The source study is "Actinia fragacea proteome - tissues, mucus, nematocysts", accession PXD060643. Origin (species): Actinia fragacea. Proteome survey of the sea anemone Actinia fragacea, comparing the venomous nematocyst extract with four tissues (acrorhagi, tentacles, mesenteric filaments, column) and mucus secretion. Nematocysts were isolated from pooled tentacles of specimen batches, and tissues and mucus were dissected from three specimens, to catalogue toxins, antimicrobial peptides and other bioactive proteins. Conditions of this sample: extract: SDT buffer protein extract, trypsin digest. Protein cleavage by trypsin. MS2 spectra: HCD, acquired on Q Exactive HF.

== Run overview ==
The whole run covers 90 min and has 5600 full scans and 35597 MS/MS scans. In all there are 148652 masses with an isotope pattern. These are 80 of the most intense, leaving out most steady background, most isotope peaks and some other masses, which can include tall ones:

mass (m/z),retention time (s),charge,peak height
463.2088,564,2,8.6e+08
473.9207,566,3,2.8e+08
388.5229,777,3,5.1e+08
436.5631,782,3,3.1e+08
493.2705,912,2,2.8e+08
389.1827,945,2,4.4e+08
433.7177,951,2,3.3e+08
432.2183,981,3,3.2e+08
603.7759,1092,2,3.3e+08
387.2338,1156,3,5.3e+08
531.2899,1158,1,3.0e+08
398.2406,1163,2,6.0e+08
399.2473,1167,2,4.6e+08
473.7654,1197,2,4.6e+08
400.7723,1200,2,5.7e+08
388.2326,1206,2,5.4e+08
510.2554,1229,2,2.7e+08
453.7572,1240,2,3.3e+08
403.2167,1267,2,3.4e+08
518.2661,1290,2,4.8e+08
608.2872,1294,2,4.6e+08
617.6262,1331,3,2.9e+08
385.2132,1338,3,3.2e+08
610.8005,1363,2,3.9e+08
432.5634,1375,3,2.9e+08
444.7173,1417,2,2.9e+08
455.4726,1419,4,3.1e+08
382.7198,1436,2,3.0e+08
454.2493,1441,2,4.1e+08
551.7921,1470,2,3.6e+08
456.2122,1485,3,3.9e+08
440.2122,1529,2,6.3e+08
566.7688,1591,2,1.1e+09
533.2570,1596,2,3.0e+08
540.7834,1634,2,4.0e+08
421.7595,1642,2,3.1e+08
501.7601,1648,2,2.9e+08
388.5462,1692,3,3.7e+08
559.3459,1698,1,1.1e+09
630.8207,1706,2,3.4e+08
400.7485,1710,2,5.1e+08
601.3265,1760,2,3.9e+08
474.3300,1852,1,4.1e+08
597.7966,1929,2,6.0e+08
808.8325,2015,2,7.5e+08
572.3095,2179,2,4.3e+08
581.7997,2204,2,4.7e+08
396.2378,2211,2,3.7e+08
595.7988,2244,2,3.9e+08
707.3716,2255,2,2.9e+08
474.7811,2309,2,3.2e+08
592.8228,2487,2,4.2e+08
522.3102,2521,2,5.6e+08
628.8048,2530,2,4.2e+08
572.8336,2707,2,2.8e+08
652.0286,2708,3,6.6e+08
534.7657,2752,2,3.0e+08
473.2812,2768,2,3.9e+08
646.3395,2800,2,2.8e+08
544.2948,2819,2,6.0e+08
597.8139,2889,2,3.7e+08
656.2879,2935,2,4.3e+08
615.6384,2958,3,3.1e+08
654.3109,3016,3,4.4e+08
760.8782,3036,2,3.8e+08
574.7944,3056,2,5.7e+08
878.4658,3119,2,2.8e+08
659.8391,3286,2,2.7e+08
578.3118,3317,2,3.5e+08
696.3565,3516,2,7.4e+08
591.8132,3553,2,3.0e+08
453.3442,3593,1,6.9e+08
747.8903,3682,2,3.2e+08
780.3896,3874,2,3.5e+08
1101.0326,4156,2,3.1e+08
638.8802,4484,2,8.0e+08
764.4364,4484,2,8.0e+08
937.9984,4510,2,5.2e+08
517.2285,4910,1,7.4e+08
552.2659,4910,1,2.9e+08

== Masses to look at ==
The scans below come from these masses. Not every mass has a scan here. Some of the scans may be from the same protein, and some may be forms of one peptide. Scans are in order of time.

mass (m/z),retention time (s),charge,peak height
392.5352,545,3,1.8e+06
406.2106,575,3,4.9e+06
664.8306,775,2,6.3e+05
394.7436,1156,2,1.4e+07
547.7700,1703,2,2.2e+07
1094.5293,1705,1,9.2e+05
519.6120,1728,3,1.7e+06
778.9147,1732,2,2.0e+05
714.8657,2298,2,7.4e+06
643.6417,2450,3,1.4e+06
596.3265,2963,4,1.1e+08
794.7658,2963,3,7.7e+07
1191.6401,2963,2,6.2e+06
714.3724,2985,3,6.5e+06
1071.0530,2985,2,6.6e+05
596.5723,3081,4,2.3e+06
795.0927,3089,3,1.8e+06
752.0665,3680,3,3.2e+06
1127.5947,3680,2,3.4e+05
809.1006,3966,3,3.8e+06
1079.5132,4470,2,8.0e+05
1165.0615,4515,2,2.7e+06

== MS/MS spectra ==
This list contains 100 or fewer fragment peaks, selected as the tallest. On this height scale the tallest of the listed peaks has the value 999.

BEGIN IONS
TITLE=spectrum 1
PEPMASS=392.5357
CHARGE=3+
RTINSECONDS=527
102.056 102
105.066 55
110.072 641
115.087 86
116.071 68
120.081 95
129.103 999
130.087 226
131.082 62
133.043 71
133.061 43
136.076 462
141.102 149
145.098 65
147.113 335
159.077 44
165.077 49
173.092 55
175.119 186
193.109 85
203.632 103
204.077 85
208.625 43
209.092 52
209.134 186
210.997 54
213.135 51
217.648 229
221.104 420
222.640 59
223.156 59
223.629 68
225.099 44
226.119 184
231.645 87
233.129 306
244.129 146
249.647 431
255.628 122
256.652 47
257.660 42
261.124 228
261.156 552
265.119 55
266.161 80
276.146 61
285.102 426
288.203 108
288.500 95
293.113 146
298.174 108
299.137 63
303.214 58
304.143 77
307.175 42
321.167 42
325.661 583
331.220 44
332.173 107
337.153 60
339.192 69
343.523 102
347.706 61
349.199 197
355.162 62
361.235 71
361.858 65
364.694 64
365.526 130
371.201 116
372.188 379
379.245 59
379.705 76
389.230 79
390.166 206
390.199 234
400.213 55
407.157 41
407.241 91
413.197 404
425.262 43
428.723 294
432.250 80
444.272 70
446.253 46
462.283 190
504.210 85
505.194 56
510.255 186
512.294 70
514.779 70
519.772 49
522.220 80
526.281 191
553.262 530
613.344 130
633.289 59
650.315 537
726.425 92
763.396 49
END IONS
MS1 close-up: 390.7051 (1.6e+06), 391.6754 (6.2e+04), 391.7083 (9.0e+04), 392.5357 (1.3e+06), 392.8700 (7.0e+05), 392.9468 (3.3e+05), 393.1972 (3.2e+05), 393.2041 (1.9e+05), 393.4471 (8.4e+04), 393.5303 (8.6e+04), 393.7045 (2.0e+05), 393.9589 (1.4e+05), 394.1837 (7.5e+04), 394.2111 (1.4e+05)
Peptide call: M[Oxidation]HKIPYENK [99%]
Protein: Failed axon connections homolog (LOC116292858, A0A6P8HM51, Actinia tenebrosa)
Peak annotations:
- imm. E, 102.06
- imm. H, 110.07
- y1-18, 129.10
- y1-17, 130.09
- y2^2+, 131.08
- imm. Y, 136.08
- y1, 147.11
- b2-64, 221.10
- y2-17, 244.13
- y2, 261.16
- b2, 285.10
- y5^2+, 325.66
- y8^3+, 343.52
- b3-64, 349.20
- prec-64^3+, 371.20
- y3-18, 372.19
- int(HKI), 379.25
- int(PYE), 390.17
- y3, 390.20
- int(YEN), 407.16
- b3, 413.20
- y7^2+, 446.25
- b4-64, 462.28
- int(PYEN), 504.21
- y8^2+, 514.78
- b4, 526.28
- y4, 553.26
- y5-17, 633.29
- y5, 650.32
- y6, 763.40

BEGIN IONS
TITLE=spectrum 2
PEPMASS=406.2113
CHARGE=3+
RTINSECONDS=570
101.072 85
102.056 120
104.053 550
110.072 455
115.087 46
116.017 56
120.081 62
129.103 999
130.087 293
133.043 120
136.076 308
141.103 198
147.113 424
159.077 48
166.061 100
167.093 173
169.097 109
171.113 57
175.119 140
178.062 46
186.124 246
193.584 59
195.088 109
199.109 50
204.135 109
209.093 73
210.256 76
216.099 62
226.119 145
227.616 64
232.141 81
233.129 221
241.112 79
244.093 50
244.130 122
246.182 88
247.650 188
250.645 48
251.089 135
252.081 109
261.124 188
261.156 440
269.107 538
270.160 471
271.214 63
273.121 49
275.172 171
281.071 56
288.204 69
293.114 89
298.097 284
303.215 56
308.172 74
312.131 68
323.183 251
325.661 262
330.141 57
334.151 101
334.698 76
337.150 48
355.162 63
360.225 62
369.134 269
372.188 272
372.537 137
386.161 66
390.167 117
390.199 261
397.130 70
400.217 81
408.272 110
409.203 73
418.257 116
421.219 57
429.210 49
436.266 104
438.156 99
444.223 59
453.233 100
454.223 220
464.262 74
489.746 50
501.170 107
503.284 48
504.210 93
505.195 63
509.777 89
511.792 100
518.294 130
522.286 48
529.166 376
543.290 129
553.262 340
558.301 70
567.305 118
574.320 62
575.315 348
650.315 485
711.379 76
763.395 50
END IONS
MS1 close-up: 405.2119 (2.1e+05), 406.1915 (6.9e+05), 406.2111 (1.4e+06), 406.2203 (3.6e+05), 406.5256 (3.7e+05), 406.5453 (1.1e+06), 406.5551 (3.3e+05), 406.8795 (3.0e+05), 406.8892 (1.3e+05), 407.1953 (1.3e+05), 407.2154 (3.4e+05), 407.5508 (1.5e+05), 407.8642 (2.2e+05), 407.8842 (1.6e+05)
Compared with scan 1, this peptide measures about 41.03 Da heavier. Shared peaks include scan 1's y1, y2, y3, y4, y5, y5^2+ and y6. Moved by the same mass: that scan's b3 to 454.22, b4 to 567.31.
Peptide call: MHK[Carbamidomethyl]IPYENK [75%]; alternatively other [25%]
Protein: Failed axon connections homolog (LOC116292858, A0A6P8HM51, Actinia tenebrosa), if the peptide is right
Peak annotations:
- imm. E, 102.06
- imm. M, 104.05
- imm. H, 110.07
- y1-18, 129.10
- y1-17, 130.09
- imm. Y, 136.08
- y1, 147.11
- b3^2+, 227.62
- a2, 241.11
- y2-17, 244.13
- y2, 261.16
- b2, 269.11
- y5^2+, 325.66
- y3-18, 372.19
- int(PYE), 390.17
- y3, 390.20
- int(HK[Carbamidomethyl]I), 436.27
- b3, 454.22
- int(PYEN), 504.21
- y8^2+, 543.29
- y4, 553.26
- b4, 567.31
- y5, 650.32
- y6, 763.40

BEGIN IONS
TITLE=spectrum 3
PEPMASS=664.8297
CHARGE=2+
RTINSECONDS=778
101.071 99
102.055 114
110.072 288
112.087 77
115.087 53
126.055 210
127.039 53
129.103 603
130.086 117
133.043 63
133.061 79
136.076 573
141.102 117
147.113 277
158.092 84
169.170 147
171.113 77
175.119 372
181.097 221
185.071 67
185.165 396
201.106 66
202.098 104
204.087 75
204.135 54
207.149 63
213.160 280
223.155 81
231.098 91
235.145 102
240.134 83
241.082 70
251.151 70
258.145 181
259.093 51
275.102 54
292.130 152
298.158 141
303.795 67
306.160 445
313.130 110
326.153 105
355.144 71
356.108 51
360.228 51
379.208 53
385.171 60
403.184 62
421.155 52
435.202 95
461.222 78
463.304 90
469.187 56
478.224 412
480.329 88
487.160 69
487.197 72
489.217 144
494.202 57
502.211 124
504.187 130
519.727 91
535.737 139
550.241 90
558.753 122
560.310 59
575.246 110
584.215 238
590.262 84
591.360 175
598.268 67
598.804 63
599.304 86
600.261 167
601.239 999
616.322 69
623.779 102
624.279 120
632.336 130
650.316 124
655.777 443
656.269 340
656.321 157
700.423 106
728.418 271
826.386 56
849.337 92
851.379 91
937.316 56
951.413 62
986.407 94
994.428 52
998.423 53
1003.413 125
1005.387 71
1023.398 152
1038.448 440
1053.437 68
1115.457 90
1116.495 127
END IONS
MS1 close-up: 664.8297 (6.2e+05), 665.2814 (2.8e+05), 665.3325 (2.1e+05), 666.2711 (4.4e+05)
Peptide call: VILHQHPPC[Carbamidomethyl]NN [99%]
Protein: Failed axon connections homolog (LOC116292858, A0A6P8HM51, Actinia tenebrosa)
Peak annotations:
- imm. Q, 101.07
- imm. H, 110.07
- imm. C(cam), 133.04
- y1, 133.06
- a2, 185.17
- b2, 213.16
- int(PPC[Carbamidomethyl]), 355.14
- int(LHQ), 379.21
- int(HQH), 403.18
- b4, 463.30
- int(PPC[Carbamidomethyl]N), 469.19
- y4-17, 487.16
- y8^2+, 502.21
- y4, 504.19
- y9-17^2+, 550.24
- y9^2+, 558.75
- y5-17, 584.22
- b5, 591.36
- b10^2+, 598.80
- b10^2+ isotope, 599.30
- y5, 601.24
- prec-17^2+, 656.32
- a6, 700.42
- b6, 728.42
- y7-17, 849.34
- y8, 1003.41
- y9, 1116.50

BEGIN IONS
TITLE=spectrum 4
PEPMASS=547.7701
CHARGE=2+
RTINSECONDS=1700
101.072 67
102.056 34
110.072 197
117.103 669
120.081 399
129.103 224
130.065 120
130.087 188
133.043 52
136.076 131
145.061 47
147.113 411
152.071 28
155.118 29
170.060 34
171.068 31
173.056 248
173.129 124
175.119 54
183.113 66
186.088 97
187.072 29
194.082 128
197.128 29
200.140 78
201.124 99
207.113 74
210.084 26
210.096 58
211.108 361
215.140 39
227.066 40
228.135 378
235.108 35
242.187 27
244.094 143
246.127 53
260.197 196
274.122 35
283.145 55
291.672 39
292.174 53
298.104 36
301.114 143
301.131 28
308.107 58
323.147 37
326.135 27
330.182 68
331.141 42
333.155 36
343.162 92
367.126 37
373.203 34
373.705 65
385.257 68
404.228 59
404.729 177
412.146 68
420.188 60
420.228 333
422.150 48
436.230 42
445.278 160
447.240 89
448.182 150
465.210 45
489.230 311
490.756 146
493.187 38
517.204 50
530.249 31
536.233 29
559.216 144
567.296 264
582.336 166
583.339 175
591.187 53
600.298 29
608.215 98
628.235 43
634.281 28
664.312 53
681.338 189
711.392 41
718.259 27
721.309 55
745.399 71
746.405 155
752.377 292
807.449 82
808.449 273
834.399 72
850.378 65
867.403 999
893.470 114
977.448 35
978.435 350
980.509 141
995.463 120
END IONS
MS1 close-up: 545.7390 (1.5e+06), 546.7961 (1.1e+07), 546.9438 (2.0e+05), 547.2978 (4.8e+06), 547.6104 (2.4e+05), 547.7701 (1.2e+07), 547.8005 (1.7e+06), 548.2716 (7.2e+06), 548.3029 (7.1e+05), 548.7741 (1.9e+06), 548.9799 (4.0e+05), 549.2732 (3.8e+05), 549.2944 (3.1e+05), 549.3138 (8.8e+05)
Peptide call: VQDANFC[Carbamidomethyl]IK [99%]
Protein: Failed axon connections homolog (LOC116292858, A0A6P8HM51, Actinia tenebrosa)
Peak annotations:
- imm. Q, 101.07
- imm. F, 120.08
- y1-18, 129.10
- y1-17, 130.09
- imm. C(cam), 133.04
- y1, 147.11
- int(AN), 186.09
- int(DA), 187.07
- a2, 200.14
- b2-17, 211.11
- b2, 228.14
- y2-18, 242.19
- int(QD), 244.09
- int(C[Carbamidomethyl]I-28), 246.13
- y2, 260.20
- int(C[Carbamidomethyl]I), 274.12
- int(DAN), 301.11
- int(FC[Carbamidomethyl]), 308.11
- b3-17, 326.14
- int(ANF), 333.16
- b3, 343.16
- y3, 420.23
- int(NFC[Carbamidomethyl]), 422.15
- int(DANF), 448.18
- y8-18^2+, 489.23
- int(ANFC[Carbamidomethyl]), 493.19
- y4, 567.30
- y5-17, 664.31
- y5, 681.34
- y6, 752.38
- y7-17, 850.38
- y7, 867.40
- y8-18, 977.45
- y8-17, 978.44
- y8, 995.46

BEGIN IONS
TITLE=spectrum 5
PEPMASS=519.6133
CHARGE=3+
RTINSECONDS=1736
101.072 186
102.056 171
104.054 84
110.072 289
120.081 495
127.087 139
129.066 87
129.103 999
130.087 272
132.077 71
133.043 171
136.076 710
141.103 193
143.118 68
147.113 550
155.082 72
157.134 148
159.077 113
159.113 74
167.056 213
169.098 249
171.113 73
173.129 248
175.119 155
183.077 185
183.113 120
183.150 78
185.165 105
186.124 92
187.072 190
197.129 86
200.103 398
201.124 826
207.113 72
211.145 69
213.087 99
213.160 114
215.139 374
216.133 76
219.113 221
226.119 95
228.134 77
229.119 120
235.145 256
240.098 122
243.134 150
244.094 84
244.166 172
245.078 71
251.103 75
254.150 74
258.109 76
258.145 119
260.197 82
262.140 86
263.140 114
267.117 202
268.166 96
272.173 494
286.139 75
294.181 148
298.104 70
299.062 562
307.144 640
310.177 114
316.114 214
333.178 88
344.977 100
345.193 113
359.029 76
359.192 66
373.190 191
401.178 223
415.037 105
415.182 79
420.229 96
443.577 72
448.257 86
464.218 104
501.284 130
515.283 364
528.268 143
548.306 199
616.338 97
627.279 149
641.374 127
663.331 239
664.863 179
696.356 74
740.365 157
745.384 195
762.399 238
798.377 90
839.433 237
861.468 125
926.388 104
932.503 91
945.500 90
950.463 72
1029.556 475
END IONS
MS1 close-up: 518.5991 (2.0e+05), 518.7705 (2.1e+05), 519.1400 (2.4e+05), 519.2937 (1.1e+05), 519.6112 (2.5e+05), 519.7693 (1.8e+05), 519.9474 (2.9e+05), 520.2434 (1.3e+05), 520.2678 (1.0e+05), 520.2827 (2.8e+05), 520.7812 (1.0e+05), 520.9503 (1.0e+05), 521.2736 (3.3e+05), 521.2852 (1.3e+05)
Peptide call: IEDAVPAVVDGESKK [99%]
Protein: Failed axon connections homolog (LOC116292858, A0A6P8HM51, Actinia tenebrosa)
Peak annotations:
- imm. E, 102.06
- y1-18, 129.10
- y1-17, 130.09
- y1, 147.11
- a2, 215.14
- b2, 243.13
- int(AVP), 268.17
- int(DAV), 286.14
- int(EDA-18), 298.10
- int(EDA), 316.11
- y7-17^2+, 373.19
- int(EDAV), 415.18
- y10^2+, 515.28
- b5, 528.27
- y5, 548.31
- y6, 663.33
- b7, 696.36
- y7, 762.40
- y8, 861.47
- y9, 932.50
- y10, 1029.56
Probably co-isolated: AQVLYMADK [z=2] - b2 200.10, y2 262.14, y3 333.18, y4 464.22, y5 627.28, y6 740.37, y7 839.43

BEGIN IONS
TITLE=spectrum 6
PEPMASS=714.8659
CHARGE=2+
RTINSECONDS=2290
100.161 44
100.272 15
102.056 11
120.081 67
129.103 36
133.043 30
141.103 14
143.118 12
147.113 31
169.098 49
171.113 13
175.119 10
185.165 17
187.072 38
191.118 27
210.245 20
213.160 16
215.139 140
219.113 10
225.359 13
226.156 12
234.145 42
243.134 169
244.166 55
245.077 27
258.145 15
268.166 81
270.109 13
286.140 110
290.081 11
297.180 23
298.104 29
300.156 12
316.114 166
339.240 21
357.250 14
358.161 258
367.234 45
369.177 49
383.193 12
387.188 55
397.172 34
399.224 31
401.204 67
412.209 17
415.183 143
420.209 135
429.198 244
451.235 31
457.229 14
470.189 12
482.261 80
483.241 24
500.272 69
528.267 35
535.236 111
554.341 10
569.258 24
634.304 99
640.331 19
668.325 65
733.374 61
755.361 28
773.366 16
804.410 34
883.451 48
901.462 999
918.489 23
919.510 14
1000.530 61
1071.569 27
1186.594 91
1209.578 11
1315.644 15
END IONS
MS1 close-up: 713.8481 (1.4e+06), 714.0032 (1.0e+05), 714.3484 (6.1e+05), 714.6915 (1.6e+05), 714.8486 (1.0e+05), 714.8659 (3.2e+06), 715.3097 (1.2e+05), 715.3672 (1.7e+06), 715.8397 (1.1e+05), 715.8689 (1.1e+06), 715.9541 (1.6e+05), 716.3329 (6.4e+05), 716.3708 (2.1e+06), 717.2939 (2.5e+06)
Compared with scan 5, this peptide measures about 128.10 Da lighter. Recurring here: that scan's b2, b5 and y1. Moved by the same mass: scan 5's y5 to 420.21 (y4 here), y6 to 535.24 (y5 here), y7 to 634.30 (y6 here), y8 to 733.37 (y7 here), y9 to 804.41 (y8 here).
Peptide call: IEDAVPAVVDGESK [99%]
Protein: Failed axon connections homolog (LOC116292858, A0A6P8HM51, Actinia tenebrosa)
Peak annotations:
- imm. E, 102.06
- y1-18, 129.10
- int(PA-28), 141.10
- int(AV-28), 143.12
- y1, 147.11
- int(PA), 169.10
- int(AV), 171.11
- int(DA), 187.07
- a2, 215.14
- y2, 234.15
- b2, 243.13
- int(ED), 245.08
- int(AVP), 268.17
- int(DAV), 286.14
- int(EDA-18), 298.10
- int(EDA), 316.11
- b3, 358.16
- int(VPAV), 367.23
- int(DAVP), 383.19
- a4, 401.20
- int(EDAV), 415.18
- y4, 420.21
- b4, 429.20
- y9^2+, 451.24
- int(PAVVD), 482.26
- a5, 500.27
- b5, 528.27
- y5, 535.24
- y6, 634.30
- y7, 733.37
- y8, 804.41
- y9-18, 883.45
- y9, 901.46
- y10, 1000.53
- y11, 1071.57
- y12, 1186.59
- y13, 1315.64

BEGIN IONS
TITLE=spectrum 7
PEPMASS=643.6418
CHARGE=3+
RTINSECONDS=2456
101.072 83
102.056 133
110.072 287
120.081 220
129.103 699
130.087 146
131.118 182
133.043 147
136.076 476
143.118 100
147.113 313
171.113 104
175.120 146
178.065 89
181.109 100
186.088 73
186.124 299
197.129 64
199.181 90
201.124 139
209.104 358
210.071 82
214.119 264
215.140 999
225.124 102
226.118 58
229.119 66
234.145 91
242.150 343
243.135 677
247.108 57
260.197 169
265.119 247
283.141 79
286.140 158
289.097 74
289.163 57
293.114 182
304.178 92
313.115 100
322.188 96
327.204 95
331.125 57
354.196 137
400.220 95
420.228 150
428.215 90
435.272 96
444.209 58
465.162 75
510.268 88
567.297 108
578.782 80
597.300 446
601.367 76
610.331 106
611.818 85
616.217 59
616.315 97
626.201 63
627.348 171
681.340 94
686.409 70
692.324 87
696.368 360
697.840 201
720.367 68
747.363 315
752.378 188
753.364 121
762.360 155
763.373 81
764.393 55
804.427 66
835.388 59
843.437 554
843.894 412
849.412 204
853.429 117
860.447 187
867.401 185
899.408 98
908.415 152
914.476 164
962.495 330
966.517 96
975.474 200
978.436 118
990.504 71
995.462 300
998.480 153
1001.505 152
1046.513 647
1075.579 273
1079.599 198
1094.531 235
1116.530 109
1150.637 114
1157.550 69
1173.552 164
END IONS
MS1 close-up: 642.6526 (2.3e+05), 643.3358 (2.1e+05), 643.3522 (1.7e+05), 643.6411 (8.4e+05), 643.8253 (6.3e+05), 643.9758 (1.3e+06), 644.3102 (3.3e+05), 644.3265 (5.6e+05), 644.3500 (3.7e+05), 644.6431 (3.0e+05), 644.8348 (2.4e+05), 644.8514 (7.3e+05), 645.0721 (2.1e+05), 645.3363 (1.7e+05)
Against scan 4, the neutral mass is about 834.38 Da heavier. Recurring here: that scan's y1, y2, y3, y4, y5, y6, y7 and y8.
Peptide call: IEYEGDKVQDANFC[Carbamidomethyl]IK [99%]
Protein: Failed axon connections homolog (LOC116292858, A0A6P8HM51, Actinia tenebrosa)
Peak annotations:
- imm. Q, 101.07
- imm. E, 102.06
- imm. F, 120.08
- y1-18, 129.10
- y1-17, 130.09
- imm. C(cam), 133.04
- imm. Y, 136.08
- y1, 147.11
- a2, 215.14
- b2-18, 225.12
- b2, 243.14
- y2, 260.20
- int(GDKV), 400.22
- y3, 420.23
- int(YEGD), 465.16
- y4, 567.30
- y10^2+, 611.82
- y5, 681.34
- y12^2+, 697.84
- y6, 752.38
- y13-18^2+, 753.36
- y13^2+, 762.36
- b7, 835.39
- y14^2+, 843.89
- y7, 867.40
- y15-18^2+, 899.41
- y15^2+, 908.42
- y8-17, 978.44
- y8, 995.46
- y9, 1094.53

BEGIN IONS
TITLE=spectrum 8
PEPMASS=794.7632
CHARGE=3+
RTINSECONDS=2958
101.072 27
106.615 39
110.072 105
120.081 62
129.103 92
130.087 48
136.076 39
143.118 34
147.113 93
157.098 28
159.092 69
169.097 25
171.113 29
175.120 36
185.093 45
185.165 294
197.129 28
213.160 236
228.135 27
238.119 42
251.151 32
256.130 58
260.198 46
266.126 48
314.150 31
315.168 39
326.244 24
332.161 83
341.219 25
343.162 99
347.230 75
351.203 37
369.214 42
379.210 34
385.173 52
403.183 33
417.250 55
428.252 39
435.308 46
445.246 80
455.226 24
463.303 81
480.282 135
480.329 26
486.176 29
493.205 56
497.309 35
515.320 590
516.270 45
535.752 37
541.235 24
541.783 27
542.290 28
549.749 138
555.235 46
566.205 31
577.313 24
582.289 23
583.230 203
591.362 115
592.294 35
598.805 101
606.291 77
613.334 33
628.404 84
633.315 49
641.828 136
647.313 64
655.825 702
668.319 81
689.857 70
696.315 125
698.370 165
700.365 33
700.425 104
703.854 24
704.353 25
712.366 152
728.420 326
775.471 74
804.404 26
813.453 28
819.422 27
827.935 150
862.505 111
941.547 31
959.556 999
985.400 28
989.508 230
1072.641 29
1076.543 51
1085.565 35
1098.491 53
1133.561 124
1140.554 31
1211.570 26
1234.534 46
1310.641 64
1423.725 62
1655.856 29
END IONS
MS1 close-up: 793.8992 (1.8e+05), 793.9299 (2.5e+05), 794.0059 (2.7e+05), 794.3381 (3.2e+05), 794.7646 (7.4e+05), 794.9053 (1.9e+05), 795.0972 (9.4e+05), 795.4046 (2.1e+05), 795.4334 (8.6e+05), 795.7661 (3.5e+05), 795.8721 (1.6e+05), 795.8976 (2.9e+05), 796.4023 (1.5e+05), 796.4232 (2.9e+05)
Against scan 3, this peptide measures about 1053.62 Da heavier. Recurring here: that scan's b2, b4, b5, b6 and b10^2+. Moved by the same mass, divided by the ion's charge: that scan's y9^2+ to 1085.57 (y19^2+ here).
Peptide call: VILHQHPPC[Carbamidomethyl]NNIPSFLPASLK [99%]
Protein: Failed axon connections homolog (LOC116292858, A0A6P8HM51, Actinia tenebrosa)
Peak annotations:
- imm. Q, 101.07
- imm. H, 110.07
- imm. F, 120.08
- y1-18, 129.10
- y1-17, 130.09
- y1, 147.11
- int(PS-28), 157.10
- int(PA), 169.10
- int(PS), 185.09
- a2, 185.17
- b2, 213.16
- int(NI), 228.14
- int(PAS-18), 238.12
- int(LH), 251.15
- int(PAS), 256.13
- y2, 260.20
- int(HQ), 266.13
- int(PSF-18), 314.15
- b3, 326.24
- int(PSF), 332.16
- y3, 347.23
- int(LPAS), 369.21
- int(LHQ), 379.21
- int(HQH), 403.18
- a4, 435.31
- int(IPSF), 445.25
- b4, 463.30
- y9^2+, 480.28
- int(PC[Carbamidomethyl]NN), 486.18
- y5-18, 497.31
- y5, 515.32
- int(LHQH), 516.27
- b9^2+, 541.78
- int(PPC[Carbamidomethyl]NN), 583.23
- b5, 591.36
- b10^2+, 598.81
- int(PSFLPA), 613.33
- y6, 628.40
- b11-17^2+, 647.31
- b11^2+, 655.83
- int(PPC[Carbamidomethyl]NNI), 696.32
- a6, 700.43
- b12-17^2+, 703.85
- b12-17^2+ isotope, 704.35
- b12^2+, 712.37
- b6, 728.42
- y7, 775.47
- b14^2+, 804.40
- y15-17^2+, 819.42
- y15^2+, 827.94
- y8, 862.51
- y9-18, 941.55
- y9, 959.56
- y10, 1072.64
- y19^2+, 1085.57
- b11, 1310.64
- b12, 1423.73

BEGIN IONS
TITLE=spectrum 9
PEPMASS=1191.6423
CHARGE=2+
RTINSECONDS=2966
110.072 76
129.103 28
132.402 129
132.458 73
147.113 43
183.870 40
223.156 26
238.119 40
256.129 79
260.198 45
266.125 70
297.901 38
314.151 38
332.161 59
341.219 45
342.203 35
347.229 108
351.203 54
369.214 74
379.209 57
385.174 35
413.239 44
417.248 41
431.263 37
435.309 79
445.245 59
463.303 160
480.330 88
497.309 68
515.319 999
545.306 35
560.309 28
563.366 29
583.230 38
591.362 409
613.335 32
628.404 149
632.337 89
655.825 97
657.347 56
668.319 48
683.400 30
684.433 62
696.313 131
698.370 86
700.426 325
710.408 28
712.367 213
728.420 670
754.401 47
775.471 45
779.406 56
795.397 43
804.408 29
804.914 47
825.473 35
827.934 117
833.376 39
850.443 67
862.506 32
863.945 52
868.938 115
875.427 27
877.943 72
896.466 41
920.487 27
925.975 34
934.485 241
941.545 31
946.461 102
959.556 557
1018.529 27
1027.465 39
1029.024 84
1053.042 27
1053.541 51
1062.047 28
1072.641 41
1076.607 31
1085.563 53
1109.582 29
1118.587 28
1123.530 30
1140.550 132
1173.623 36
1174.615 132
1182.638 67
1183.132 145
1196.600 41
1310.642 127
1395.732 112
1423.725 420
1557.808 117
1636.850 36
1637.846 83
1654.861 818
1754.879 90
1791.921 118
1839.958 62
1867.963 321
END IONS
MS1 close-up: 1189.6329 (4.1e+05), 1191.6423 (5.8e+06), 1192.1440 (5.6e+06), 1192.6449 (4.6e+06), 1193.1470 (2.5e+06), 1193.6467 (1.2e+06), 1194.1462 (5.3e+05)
Same neutral mass as scan 8, at another charge and at about the same time. The peaks in common include that scan's y5, y6, y7, y8, y9, y10, y15^2+ and y19^2+.
Peptide call: VILHQHPPC[Carbamidomethyl]NNIPSFLPASLK [99%]
Protein: Failed axon connections homolog (LOC116292858, A0A6P8HM51, Actinia tenebrosa)
Peak annotations:
- imm. H, 110.07
- y1-18, 129.10
- y1, 147.11
- int(PAS-18), 238.12
- int(PAS), 256.13
- y2, 260.20
- int(HQ), 266.13
- int(PSF-18), 314.15
- int(PSF), 332.16
- y3, 347.23
- int(LPAS), 369.21
- int(LHQ), 379.21
- a4, 435.31
- int(IPSF), 445.25
- b4, 463.30
- y5-18, 497.31
- y5, 515.32
- a5, 563.37
- int(PPC[Carbamidomethyl]NN), 583.23
- b5, 591.36
- int(PSFLPA), 613.34
- y6, 628.40
- b11^2+, 655.83
- int(PPC[Carbamidomethyl]NNI), 696.31
- a6, 700.43
- b6-18, 710.41
- b12^2+, 712.37
- b6, 728.42
- y7, 775.47
- y14^2+, 779.41
- b14-18^2+, 795.40
- b14^2+, 804.41
- b14^2+ isotope, 804.91
- b7, 825.47
- y15^2+, 827.93
- y8, 862.51
- b15-18^2+, 868.94
- b15^2+, 877.94
- y16^2+, 896.47
- b16-17^2+, 925.98
- b16^2+, 934.49
- y9-18, 941.55
- y9, 959.56
- b18^2+, 1018.53
- y18^2+, 1029.02
- b19-18^2+, 1053.04
- b19-17^2+, 1053.54
- b19^2+, 1062.05
- y10, 1072.64
- y19^2+, 1085.56
- b20-18^2+, 1109.58
- b20^2+, 1118.59
- prec-18^2+, 1182.64
- prec-17^2+, 1183.13
- b10, 1196.60
- b11, 1310.64
- a12, 1395.73
- b12, 1423.73
- y14, 1557.81
- y15-18, 1636.85
- y15-17, 1637.85
- y15, 1654.86
- b15, 1754.88
- y16, 1791.92
- a16, 1839.96
- b16, 1867.96

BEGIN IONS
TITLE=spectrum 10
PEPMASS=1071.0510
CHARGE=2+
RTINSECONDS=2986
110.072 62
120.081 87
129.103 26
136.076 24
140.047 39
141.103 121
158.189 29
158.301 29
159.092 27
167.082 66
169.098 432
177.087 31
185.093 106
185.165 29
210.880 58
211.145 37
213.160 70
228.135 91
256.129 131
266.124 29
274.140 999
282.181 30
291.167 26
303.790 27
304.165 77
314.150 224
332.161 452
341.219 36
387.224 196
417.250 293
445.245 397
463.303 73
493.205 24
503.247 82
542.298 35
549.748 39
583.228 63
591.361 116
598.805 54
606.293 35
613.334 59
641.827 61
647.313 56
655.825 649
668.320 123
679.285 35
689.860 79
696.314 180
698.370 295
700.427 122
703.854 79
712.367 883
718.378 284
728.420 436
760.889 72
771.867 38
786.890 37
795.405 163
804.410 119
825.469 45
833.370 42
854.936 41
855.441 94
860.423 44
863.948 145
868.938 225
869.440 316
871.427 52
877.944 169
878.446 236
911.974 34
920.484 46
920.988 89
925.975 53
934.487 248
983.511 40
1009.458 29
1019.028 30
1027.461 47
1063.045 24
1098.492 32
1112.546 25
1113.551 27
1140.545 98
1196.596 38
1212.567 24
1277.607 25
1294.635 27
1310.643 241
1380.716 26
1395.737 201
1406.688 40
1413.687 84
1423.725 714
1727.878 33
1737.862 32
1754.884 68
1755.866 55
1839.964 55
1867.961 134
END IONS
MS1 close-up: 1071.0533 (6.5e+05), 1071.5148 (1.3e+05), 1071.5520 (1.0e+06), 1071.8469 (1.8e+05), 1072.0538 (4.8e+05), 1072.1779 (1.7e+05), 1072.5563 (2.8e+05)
Compared with scan 8, this peptide measures about 241.18 Da lighter. Recurring here: scan 8's b5, b6, b10^2+, b11, b11^2+, b12, b12^2+ and b14^2+. Moved by the same mass: that scan's y5 to 274.14 (y3 here), y6 to 387.22 (y4 here), y9 to 718.38 (y7 here).
Peptide call: VILHQHPPC[Carbamidomethyl]NNIPSFLPAS [99%]
Protein: Failed axon connections homolog (LOC116292858, A0A6P8HM51, Actinia tenebrosa)
Peak annotations:
- imm. H, 110.07
- imm. F, 120.08
- int(PA-28), 141.10
- int(PS-18), 167.08
- int(PA), 169.10
- y2, 177.09
- int(PS), 185.09
- a2, 185.17
- int(IP), 211.15
- b2, 213.16
- int(NI), 228.14
- y3-18, 256.13
- int(HQ), 266.12
- y3, 274.14
- int(LPA), 282.18
- int(PSF-18), 314.15
- int(PSF), 332.16
- y4, 387.22
- int(IPSF), 445.25
- b4, 463.30
- int(PSFLP), 542.30
- int(PPC[Carbamidomethyl]NN), 583.23
- b5, 591.36
- b10^2+, 598.81
- int(PSFLPA), 613.33
- b11-17^2+, 647.31
- b11^2+, 655.83
- int(PPC[Carbamidomethyl]NNI), 696.31
- a6, 700.43
- b12-17^2+, 703.85
- b12^2+, 712.37
- y7, 718.38
- b6, 728.42
- b13^2+, 760.89
- b14-18^2+, 795.41
- b14^2+, 804.41
- b7, 825.47
- b15-18^2+, 868.94
- b15-18^2+ isotope, 869.44
- b15^2+, 877.94
- b15^2+ isotope, 878.45
- b16-17^2+, 925.98
- b16^2+, 934.49
- b10, 1196.60
- b11, 1310.64
- a12, 1395.74
- b12-17, 1406.69
- y13, 1413.69
- b12, 1423.73
- b15-17, 1737.86
- b15, 1754.88
- a16, 1839.96
- b16, 1867.96

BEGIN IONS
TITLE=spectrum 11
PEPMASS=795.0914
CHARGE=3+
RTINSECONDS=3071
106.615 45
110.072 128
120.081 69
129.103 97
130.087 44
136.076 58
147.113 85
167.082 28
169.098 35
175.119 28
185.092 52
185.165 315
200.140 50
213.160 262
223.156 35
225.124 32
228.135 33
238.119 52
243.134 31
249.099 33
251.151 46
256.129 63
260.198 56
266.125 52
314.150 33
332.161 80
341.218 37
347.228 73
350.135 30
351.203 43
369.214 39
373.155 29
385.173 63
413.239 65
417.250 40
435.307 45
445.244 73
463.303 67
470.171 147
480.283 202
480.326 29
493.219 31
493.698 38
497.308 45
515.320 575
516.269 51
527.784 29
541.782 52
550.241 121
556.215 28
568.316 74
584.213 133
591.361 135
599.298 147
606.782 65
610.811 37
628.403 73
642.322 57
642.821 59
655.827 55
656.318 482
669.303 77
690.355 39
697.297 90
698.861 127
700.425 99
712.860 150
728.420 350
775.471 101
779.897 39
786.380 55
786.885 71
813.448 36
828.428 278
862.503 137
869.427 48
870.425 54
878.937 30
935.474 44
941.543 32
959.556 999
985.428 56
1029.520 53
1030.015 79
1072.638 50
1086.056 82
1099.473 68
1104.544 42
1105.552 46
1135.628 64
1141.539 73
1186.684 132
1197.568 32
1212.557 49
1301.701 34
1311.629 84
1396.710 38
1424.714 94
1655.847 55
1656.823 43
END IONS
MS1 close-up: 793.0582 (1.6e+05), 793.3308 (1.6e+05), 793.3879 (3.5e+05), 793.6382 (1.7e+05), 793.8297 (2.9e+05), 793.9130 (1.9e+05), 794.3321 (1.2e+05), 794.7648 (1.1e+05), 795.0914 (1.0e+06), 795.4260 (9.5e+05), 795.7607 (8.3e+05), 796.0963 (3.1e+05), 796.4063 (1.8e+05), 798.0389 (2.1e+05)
Compared with scan 9, the neutral mass is about 0.98 Da heavier. Shared peaks include that scan's y2, y3, y5, y6, y7, y8, y9 and y10. Shifted by that mass, divided by the ion's charge: scan 9's b11 to 1311.63, b11^2+ to 656.32, b12 to 1424.71, b12^2+ to 712.86, y14^2+ to 779.90.
Peptide call: VILHQHPPC[Carbamidomethyl]N[Deamidated]NIPSFLPASLK [98%]
Protein: Failed axon connections homolog (LOC116292858, A0A6P8HM51, Actinia tenebrosa)
Peak annotations:
- imm. H, 110.07
- imm. F, 120.08
- y1-18, 129.10
- y1-17, 130.09
- y1, 147.11
- int(PS-18), 167.08
- int(PA), 169.10
- int(PS), 185.09
- a2, 185.17
- int(NI-28), 200.14
- b2, 213.16
- int(LH-28), 223.16
- int(NI), 228.14
- int(PAS-18), 238.12
- int(LH), 251.15
- int(PAS), 256.13
- y2, 260.20
- int(HQ), 266.13
- int(PSF-18), 314.15
- int(PSF), 332.16
- y3, 347.23
- int(LPAS), 369.21
- b7^2+, 413.24
- a4, 435.31
- int(IPSF), 445.24
- b4, 463.30
- int(PPC[Carbamidomethyl]N[Deamidated]), 470.17
- y9^2+, 480.28
- y5-18, 497.31
- y5, 515.32
- int(LHQH), 516.27
- b9^2+, 541.78
- int(PPC[Carbamidomethyl]N[Deamidated]N), 584.21
- b5, 591.36
- b10^2+, 599.30
- y6, 628.40
- b11^2+, 656.32
- int(PPC[Carbamidomethyl]N[Deamidated]NI), 697.30
- a6, 700.43
- b12^2+, 712.86
- b6, 728.42
- y7, 775.47
- y14^2+, 779.90
- y15^2+, 828.43
- y8, 862.50
- b15-18^2+, 869.43
- y9-18, 941.54
- y9, 959.56
- y18^2+, 1029.52
- y18^2+ isotope, 1030.02
- y10, 1072.64
- y19^2+, 1086.06
- y11, 1186.68
- y12, 1301.70
- b11, 1311.63
- a12, 1396.71
- b12, 1424.71
- y15, 1655.85

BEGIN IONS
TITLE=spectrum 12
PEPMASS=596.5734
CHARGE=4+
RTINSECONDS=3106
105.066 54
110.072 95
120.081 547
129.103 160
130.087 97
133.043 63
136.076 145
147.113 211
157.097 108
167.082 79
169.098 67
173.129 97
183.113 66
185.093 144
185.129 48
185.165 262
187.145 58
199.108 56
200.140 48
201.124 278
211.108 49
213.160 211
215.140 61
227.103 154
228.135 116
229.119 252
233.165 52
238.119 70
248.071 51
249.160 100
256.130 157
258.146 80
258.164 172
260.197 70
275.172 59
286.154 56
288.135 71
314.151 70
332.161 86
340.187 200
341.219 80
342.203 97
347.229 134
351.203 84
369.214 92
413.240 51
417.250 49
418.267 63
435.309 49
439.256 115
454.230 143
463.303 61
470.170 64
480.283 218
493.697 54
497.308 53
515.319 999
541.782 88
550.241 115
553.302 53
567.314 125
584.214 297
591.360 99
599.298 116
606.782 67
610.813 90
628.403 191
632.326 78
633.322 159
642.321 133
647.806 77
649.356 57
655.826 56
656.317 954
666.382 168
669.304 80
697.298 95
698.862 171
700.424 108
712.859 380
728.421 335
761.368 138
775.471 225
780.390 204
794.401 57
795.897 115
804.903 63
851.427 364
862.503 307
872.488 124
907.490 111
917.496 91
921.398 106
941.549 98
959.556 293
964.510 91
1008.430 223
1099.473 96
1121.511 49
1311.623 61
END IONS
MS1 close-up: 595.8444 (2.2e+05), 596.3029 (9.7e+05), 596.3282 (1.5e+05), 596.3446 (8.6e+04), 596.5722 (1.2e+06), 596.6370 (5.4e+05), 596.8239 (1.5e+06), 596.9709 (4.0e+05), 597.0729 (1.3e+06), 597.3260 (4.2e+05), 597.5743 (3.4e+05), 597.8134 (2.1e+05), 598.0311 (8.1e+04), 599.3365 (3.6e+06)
Same neutral mass as scan 11, in a different charge state. Recurring here: that scan's y2, y3, y5, y6, y7, y8, y9 and y9^2+.
Peptide call: VILHQHPPC[Carbamidomethyl]N[Deamidated]NIPSFLPASLK [80%]; alternatively VILHQHPPC[Carbamidomethyl]NN[Deamidated]IPSFLPASLK [20%]
Too few site-determining ions to place the modification firmly.
Protein: Failed axon connections homolog (LOC116292858, A0A6P8HM51, Actinia tenebrosa)
Peak annotations, assuming the first:
- imm. H, 110.07
- imm. F, 120.08
- y1-18, 129.10
- y1-17, 130.09
- imm. C(cam), 133.04
- y1, 147.11
- int(PS-28), 157.10
- int(PS-18), 167.08
- int(PA), 169.10
- int(PS), 185.09
- a2, 185.17
- int(NI-28), 200.14
- y4-17^2+, 201.12
- b2, 213.16
- int(NI), 228.14
- int(PAS-18), 238.12
- y5-18^2+, 249.16
- int(PAS), 256.13
- y5^2+, 258.16
- y2, 260.20
- int(PSF-18), 314.15
- int(PSF), 332.16
- y3, 347.23
- int(LPAS), 369.21
- b7^2+, 413.24
- y4, 418.27
- a4, 435.31
- b4, 463.30
- int(PPC[Carbamidomethyl]N[Deamidated]), 470.17
- y9^2+, 480.28
- y5-18, 497.31
- y5, 515.32
- b9^2+, 541.78
- int(PPC[Carbamidomethyl]N[Deamidated]N), 584.21
- b5, 591.36
- b10^2+, 599.30
- y6, 628.40
- b11-17^2+, 647.81
- b11^2+, 656.32
- int(PPC[Carbamidomethyl]N[Deamidated]NI), 697.30
- a6, 700.42
- b12^2+, 712.86
- b6, 728.42
- y7, 775.47
- b14-18^2+, 795.90
- b14^2+, 804.90
- y8, 862.50
- y9-18, 941.55
- y9, 959.56
- b11, 1311.62

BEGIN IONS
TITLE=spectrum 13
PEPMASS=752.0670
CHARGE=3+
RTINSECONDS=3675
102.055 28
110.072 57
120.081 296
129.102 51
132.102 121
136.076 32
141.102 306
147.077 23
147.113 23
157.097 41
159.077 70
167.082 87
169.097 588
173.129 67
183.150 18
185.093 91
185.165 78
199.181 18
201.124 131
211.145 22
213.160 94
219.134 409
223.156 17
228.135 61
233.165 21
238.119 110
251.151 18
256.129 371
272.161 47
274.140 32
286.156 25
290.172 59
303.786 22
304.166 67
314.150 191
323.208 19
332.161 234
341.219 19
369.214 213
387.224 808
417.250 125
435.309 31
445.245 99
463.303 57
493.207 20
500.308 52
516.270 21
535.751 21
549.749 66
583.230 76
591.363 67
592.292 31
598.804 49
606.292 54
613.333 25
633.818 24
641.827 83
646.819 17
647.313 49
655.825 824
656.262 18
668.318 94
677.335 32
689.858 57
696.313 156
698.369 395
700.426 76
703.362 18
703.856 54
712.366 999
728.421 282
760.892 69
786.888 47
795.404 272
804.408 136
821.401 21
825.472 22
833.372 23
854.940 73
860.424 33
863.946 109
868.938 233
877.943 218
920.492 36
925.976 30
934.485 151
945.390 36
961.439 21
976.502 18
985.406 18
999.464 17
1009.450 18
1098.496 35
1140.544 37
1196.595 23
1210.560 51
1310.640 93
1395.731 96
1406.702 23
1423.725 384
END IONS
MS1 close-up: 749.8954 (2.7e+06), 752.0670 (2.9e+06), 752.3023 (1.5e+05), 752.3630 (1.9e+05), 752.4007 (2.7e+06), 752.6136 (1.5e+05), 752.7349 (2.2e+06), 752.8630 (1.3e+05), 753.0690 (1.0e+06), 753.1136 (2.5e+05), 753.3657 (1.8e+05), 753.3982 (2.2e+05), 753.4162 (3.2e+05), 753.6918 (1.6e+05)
Relative to scan 10, the neutral mass is about 113.09 Da heavier. Recurring here: scan 10's b11, b11^2+, b12, b12^2+, b13^2+, b14^2+, b15^2+ and b16^2+. Moved by the same mass: scan 10's y2 to 290.17 (y3 here), y3 to 387.22 (y4 here), y4 to 500.31 (y5 here).
Peptide call: VILHQHPPC[Carbamidomethyl]NNIPSFLPASL [99%]
Protein: Failed axon connections homolog (LOC116292858, A0A6P8HM51, Actinia tenebrosa)
Peak annotations:
- imm. H, 110.07
- imm. F, 120.08
- y1, 132.10
- int(PA-28), 141.10
- int(PS-28), 157.10
- int(AS), 159.08
- int(PS-18), 167.08
- int(PA), 169.10
- int(IP-28), 183.15
- int(PS), 185.09
- a2, 185.17
- y2-18, 201.12
- int(IP), 211.15
- b2, 213.16
- y2, 219.13
- int(LH-28), 223.16
- int(NI), 228.14
- int(PAS-18), 238.12
- int(LH), 251.15
- int(PAS), 256.13
- y3-18, 272.16
- y3, 290.17
- int(PSF-18), 314.15
- int(PSF), 332.16
- y4-18, 369.21
- y4, 387.22
- a4, 435.31
- int(IPSF), 445.25
- b4, 463.30
- y5, 500.31
- int(LHQH), 516.27
- int(PPC[Carbamidomethyl]NN), 583.23
- b5, 591.36
- b10^2+, 598.80
- int(PSFLPA), 613.33
- b11-18^2+, 646.82
- b11-17^2+, 647.31
- b11^2+, 655.83
- int(PPC[Carbamidomethyl]NNI), 696.31
- a6, 700.43
- b12-18^2+, 703.36
- b12-17^2+, 703.86
- b12^2+, 712.37
- b6, 728.42
- b13^2+, 760.89
- b14-18^2+, 795.40
- b14^2+, 804.41
- b7, 825.47
- b15-18^2+, 868.94
- b15^2+, 877.94
- b16-17^2+, 925.98
- b16^2+, 934.49
- b10, 1196.60
- b11, 1310.64
- a12, 1395.73
- b12-17, 1406.70
- b12, 1423.73

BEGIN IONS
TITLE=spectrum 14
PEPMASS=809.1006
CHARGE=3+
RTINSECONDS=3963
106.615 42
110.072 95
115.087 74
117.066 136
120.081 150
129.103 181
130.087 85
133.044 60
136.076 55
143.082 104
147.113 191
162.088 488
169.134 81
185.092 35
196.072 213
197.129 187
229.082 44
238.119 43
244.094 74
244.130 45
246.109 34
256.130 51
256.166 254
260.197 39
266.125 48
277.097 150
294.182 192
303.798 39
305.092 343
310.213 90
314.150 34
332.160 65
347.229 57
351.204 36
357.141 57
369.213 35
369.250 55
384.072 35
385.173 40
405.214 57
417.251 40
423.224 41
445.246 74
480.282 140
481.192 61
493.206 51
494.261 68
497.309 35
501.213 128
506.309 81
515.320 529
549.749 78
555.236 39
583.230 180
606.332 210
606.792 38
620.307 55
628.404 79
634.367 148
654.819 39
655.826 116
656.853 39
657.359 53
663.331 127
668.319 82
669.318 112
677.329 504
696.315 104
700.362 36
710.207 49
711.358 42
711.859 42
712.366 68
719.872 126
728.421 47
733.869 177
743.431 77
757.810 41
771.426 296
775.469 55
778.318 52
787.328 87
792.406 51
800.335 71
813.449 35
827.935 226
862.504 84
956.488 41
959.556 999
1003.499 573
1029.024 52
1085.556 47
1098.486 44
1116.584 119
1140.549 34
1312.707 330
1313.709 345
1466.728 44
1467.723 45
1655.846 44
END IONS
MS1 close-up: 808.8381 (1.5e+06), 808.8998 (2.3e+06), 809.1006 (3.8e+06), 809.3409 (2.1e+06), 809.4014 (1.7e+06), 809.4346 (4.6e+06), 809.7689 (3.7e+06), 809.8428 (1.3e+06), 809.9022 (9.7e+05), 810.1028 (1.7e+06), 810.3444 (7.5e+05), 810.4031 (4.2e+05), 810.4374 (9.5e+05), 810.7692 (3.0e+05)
Relative to scan 9, the neutral mass is about 43.01 Da heavier. The peaks in common include scan 9's y5, y6, y7, y8, y9, y15^2+, y18^2+ and y19^2+. Shifted by that mass, divided by the ion's charge: scan 9's b4 to 506.31, b5 to 634.37, b6 to 771.43, b11^2+ to 677.33, b12 to 1466.73.
Peptide call: [Carbamyl]-VILHQHPPC[Carbamidomethyl]NNIPSFLPASLK [85%]; alternatively other [15%]
Protein: Failed axon connections homolog (LOC116292858, A0A6P8HM51, Actinia tenebrosa)
Peak annotations:
- imm. H, 110.07
- a1, 115.09
- imm. F, 120.08
- y1-18, 129.10
- y1-17, 130.09
- imm. C(cam), 133.04
- b1, 143.08
- y1, 147.11
- int(PS), 185.09
- int(PAS-18), 238.12
- int(PAS), 256.13
- b2, 256.17
- y2, 260.20
- int(HQ), 266.13
- int(PSF-18), 314.15
- int(PSF), 332.16
- y3, 347.23
- int(LPAS), 369.21
- b3, 369.25
- int(IPSF), 445.25
- y9^2+, 480.28
- y5-18, 497.31
- b4, 506.31
- y5, 515.32
- int(PPC[Carbamidomethyl]NN), 583.23
- b10^2+, 620.31
- y6, 628.40
- b5, 634.37
- b11-18^2+, 668.32
- b11^2+, 677.33
- int(PPC[Carbamidomethyl]NNI), 696.32
- b12^2+, 733.87
- a6, 743.43
- b6, 771.43
- y7, 775.47
- y15^2+, 827.94
- y8, 862.50
- y9, 959.56
- y18^2+, 1029.02
- y19^2+, 1085.56
- b12, 1466.73
- b12 isotope, 1467.72

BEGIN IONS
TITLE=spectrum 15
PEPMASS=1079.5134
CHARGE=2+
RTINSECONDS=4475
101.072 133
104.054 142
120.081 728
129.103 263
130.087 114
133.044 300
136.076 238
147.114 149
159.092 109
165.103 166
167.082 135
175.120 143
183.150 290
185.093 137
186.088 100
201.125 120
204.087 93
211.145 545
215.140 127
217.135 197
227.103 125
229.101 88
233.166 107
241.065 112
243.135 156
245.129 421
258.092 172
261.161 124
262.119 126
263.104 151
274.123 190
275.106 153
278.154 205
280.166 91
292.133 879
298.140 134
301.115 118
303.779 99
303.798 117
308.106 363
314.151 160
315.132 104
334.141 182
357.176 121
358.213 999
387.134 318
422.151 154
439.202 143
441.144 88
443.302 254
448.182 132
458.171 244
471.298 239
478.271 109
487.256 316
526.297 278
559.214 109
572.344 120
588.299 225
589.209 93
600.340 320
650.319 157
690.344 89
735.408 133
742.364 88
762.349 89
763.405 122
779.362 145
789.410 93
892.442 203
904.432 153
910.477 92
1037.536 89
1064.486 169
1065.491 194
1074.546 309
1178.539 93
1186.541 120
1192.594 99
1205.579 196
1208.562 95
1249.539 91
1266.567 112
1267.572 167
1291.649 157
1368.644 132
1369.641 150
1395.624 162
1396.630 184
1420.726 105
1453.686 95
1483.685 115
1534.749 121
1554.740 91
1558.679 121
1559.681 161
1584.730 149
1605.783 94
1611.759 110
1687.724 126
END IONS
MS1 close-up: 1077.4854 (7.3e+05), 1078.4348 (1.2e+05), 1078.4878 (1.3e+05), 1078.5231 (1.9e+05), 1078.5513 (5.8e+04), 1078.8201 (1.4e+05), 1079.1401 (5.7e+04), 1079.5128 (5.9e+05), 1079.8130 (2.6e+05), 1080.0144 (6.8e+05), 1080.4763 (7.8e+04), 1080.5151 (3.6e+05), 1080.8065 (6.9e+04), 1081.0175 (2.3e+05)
Peptide call: LPFIEYEGDKVQDANFC[Carbamidomethyl]I [99%]
Protein: Failed axon connections homolog (LOC116292858, A0A6P8HM51, Actinia tenebrosa)
Peak annotations:
- imm. Q, 101.07
- imm. F, 120.08
- imm. C(cam), 133.04
- imm. Y, 136.08
- a2, 183.15
- b2, 211.15
- y2-18, 274.12
- y2, 292.13
- int(DAN), 301.12
- int(QDA), 315.13
- b3, 358.21
- int(NFC[Carbamidomethyl]), 422.15
- y3, 439.20
- a4, 443.30
- int(DANF), 448.18
- b4, 471.30
- int(PFIE), 487.26
- a5, 572.34
- b5, 600.34
- int(PFIEY), 650.32
- a6, 735.41
- b6, 763.41
- int(PFIEYE), 779.36
- b7, 892.44
- b9, 1064.49
- b9 isotope, 1065.49
- b10, 1192.59
- y11-17, 1249.54
- y11, 1266.57
- y11 isotope, 1267.57
- b11, 1291.65
- y12, 1395.62
- y12 isotope, 1396.63
- b13, 1534.75
- y13, 1558.68
- y13 isotope, 1559.68
- b14, 1605.78
- y14, 1687.72

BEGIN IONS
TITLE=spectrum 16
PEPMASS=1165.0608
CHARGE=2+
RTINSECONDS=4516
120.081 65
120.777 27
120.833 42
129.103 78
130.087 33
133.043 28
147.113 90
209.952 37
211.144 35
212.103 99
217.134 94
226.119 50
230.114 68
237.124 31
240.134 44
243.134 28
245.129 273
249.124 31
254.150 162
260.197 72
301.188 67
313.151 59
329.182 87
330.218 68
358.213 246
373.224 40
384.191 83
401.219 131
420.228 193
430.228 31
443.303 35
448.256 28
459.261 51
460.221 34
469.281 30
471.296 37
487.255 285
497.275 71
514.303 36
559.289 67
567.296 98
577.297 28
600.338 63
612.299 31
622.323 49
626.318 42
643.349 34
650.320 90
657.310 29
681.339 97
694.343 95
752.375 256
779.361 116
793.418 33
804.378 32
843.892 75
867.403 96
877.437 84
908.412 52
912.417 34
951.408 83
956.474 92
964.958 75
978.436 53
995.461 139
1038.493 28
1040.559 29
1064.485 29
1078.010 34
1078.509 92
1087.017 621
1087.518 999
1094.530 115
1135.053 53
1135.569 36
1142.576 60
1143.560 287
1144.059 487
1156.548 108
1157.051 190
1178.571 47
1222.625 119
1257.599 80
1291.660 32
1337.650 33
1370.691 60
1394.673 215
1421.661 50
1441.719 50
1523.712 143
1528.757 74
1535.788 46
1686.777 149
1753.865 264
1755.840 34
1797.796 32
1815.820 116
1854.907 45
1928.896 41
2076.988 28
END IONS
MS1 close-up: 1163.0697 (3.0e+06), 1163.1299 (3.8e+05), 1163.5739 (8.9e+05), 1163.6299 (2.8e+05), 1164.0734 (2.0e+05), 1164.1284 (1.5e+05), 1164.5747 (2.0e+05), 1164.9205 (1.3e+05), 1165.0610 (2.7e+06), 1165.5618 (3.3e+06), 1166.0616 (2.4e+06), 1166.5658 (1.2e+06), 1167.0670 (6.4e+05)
Compared with scan 7, this peptide measures about 400.20 Da heavier. Shared peaks include that scan's y4, y5, y6, y7, y8, y9, y14^2+ and y15^2+. Moved by the same mass: scan 7's b2 to 643.35 (b5 here).
Peptide call: [Carbamyl]-LPFIEYEGDKVQDANFC[Carbamidomethyl]IK [70%]; alternatively other [30%]
Protein: Failed axon connections homolog (LOC116292858, A0A6P8HM51, Actinia tenebrosa), if the peptide is right
Peak annotations:
- imm. F, 120.08
- a1, 129.10
- y1-17, 130.09
- imm. C(cam), 133.04
- y1, 147.11
- b2, 254.15
- y2, 260.20
- int(PFI), 358.21
- a3, 373.22
- b3, 401.22
- y3, 420.23
- int(PFIE), 487.26
- b4, 514.30
- y4, 567.30
- b5, 643.35
- int(PFIEY), 650.32
- y5, 681.34
- y6, 752.38
- int(PFIEYE), 779.36
- y14^2+, 843.89
- y7, 867.40
- y15^2+, 908.41
- y16^2+, 964.96
- y8-17, 978.44
- y8, 995.46
- y17^2+, 1038.49
- y18-18^2+, 1078.01
- y18-17^2+, 1078.51
- y18^2+, 1087.02
- y18^2+ isotope, 1087.52
- y9, 1094.53
- prec-17^2+, 1156.55
- prec-17^2+ isotope, 1157.05
- y10, 1222.63
- y11, 1337.65
- y12, 1394.67
- y13, 1523.71
- y14, 1686.78
- y15-18, 1797.80
- y15, 1815.82
- y16, 1928.90

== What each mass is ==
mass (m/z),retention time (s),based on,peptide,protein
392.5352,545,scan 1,M[Oxidation]HKIPYENK,Failed axon connections homolog (A0A6P8HM51)
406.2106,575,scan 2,MHK[Carbamidomethyl]IPYENK (uncertain),"Failed axon connections homolog (A0A6P8HM51), if the peptide is right"
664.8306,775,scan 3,VILHQHPPC[Carbamidomethyl]NN,Failed axon connections homolog (A0A6P8HM51)
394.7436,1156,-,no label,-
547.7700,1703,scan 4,VQDANFC[Carbamidomethyl]IK,Failed axon connections homolog (A0A6P8HM51)
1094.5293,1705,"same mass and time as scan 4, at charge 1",VQDANFC[Carbamidomethyl]IK,Failed axon connections homolog (A0A6P8HM51)
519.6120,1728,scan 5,IEDAVPAVVDGESKK,Failed axon connections homolog (A0A6P8HM51)
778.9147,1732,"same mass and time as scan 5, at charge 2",IEDAVPAVVDGESKK,Failed axon connections homolog (A0A6P8HM51)
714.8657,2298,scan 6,IEDAVPAVVDGESK,Failed axon connections homolog (A0A6P8HM51)
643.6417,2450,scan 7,IEYEGDKVQDANFC[Carbamidomethyl]IK,Failed axon connections homolog (A0A6P8HM51)
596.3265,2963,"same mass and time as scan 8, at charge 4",VILHQHPPC[Carbamidomethyl]NNIPSFLPASLK,Failed axon connections homolog (A0A6P8HM51)
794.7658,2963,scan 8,VILHQHPPC[Carbamidomethyl]NNIPSFLPASLK,Failed axon connections homolog (A0A6P8HM51)
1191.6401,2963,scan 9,VILHQHPPC[Carbamidomethyl]NNIPSFLPASLK,Failed axon connections homolog (A0A6P8HM51)
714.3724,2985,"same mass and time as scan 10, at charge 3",VILHQHPPC[Carbamidomethyl]NNIPSFLPAS,Failed axon connections homolog (A0A6P8HM51)
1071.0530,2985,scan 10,VILHQHPPC[Carbamidomethyl]NNIPSFLPAS,Failed axon connections homolog (A0A6P8HM51)
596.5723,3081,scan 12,VILHQHPPC[Carbamidomethyl]N[Deamidated]NIPSFLPASLK (site uncertain),Failed axon connections homolog (A0A6P8HM51)
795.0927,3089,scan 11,VILHQHPPC[Carbamidomethyl]N[Deamidated]NIPSFLPASLK,Failed axon connections homolog (A0A6P8HM51)
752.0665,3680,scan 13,VILHQHPPC[Carbamidomethyl]NNIPSFLPASL,Failed axon connections homolog (A0A6P8HM51)
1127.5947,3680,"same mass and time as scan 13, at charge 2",VILHQHPPC[Carbamidomethyl]NNIPSFLPASL,Failed axon connections homolog (A0A6P8HM51)
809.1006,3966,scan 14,[Carbamyl]-VILHQHPPC[Carbamidomethyl]NNIPSFLPASLK,Failed axon connections homolog (A0A6P8HM51)
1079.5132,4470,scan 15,LPFIEYEGDKVQDANFC[Carbamidomethyl]I,Failed axon connections homolog (A0A6P8HM51)
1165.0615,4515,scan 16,[Carbamyl]-LPFIEYEGDKVQDANFC[Carbamidomethyl]IK (uncertain),"Failed axon connections homolog (A0A6P8HM51), if the peptide is right"

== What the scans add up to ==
- Scans 1, 3, 4, 5, 6, 7, 8, 9, 10, 11, 12, 13, 14 and 15: 10 peptides of Failed axon connections homolog (LOC116292858, A0A6P8HM51, Actinia tenebrosa). These scans cover residues 42-56, 66-86, 93-101 and 113-131 of its 402 residues. Scans 2 and 16 may belong here too.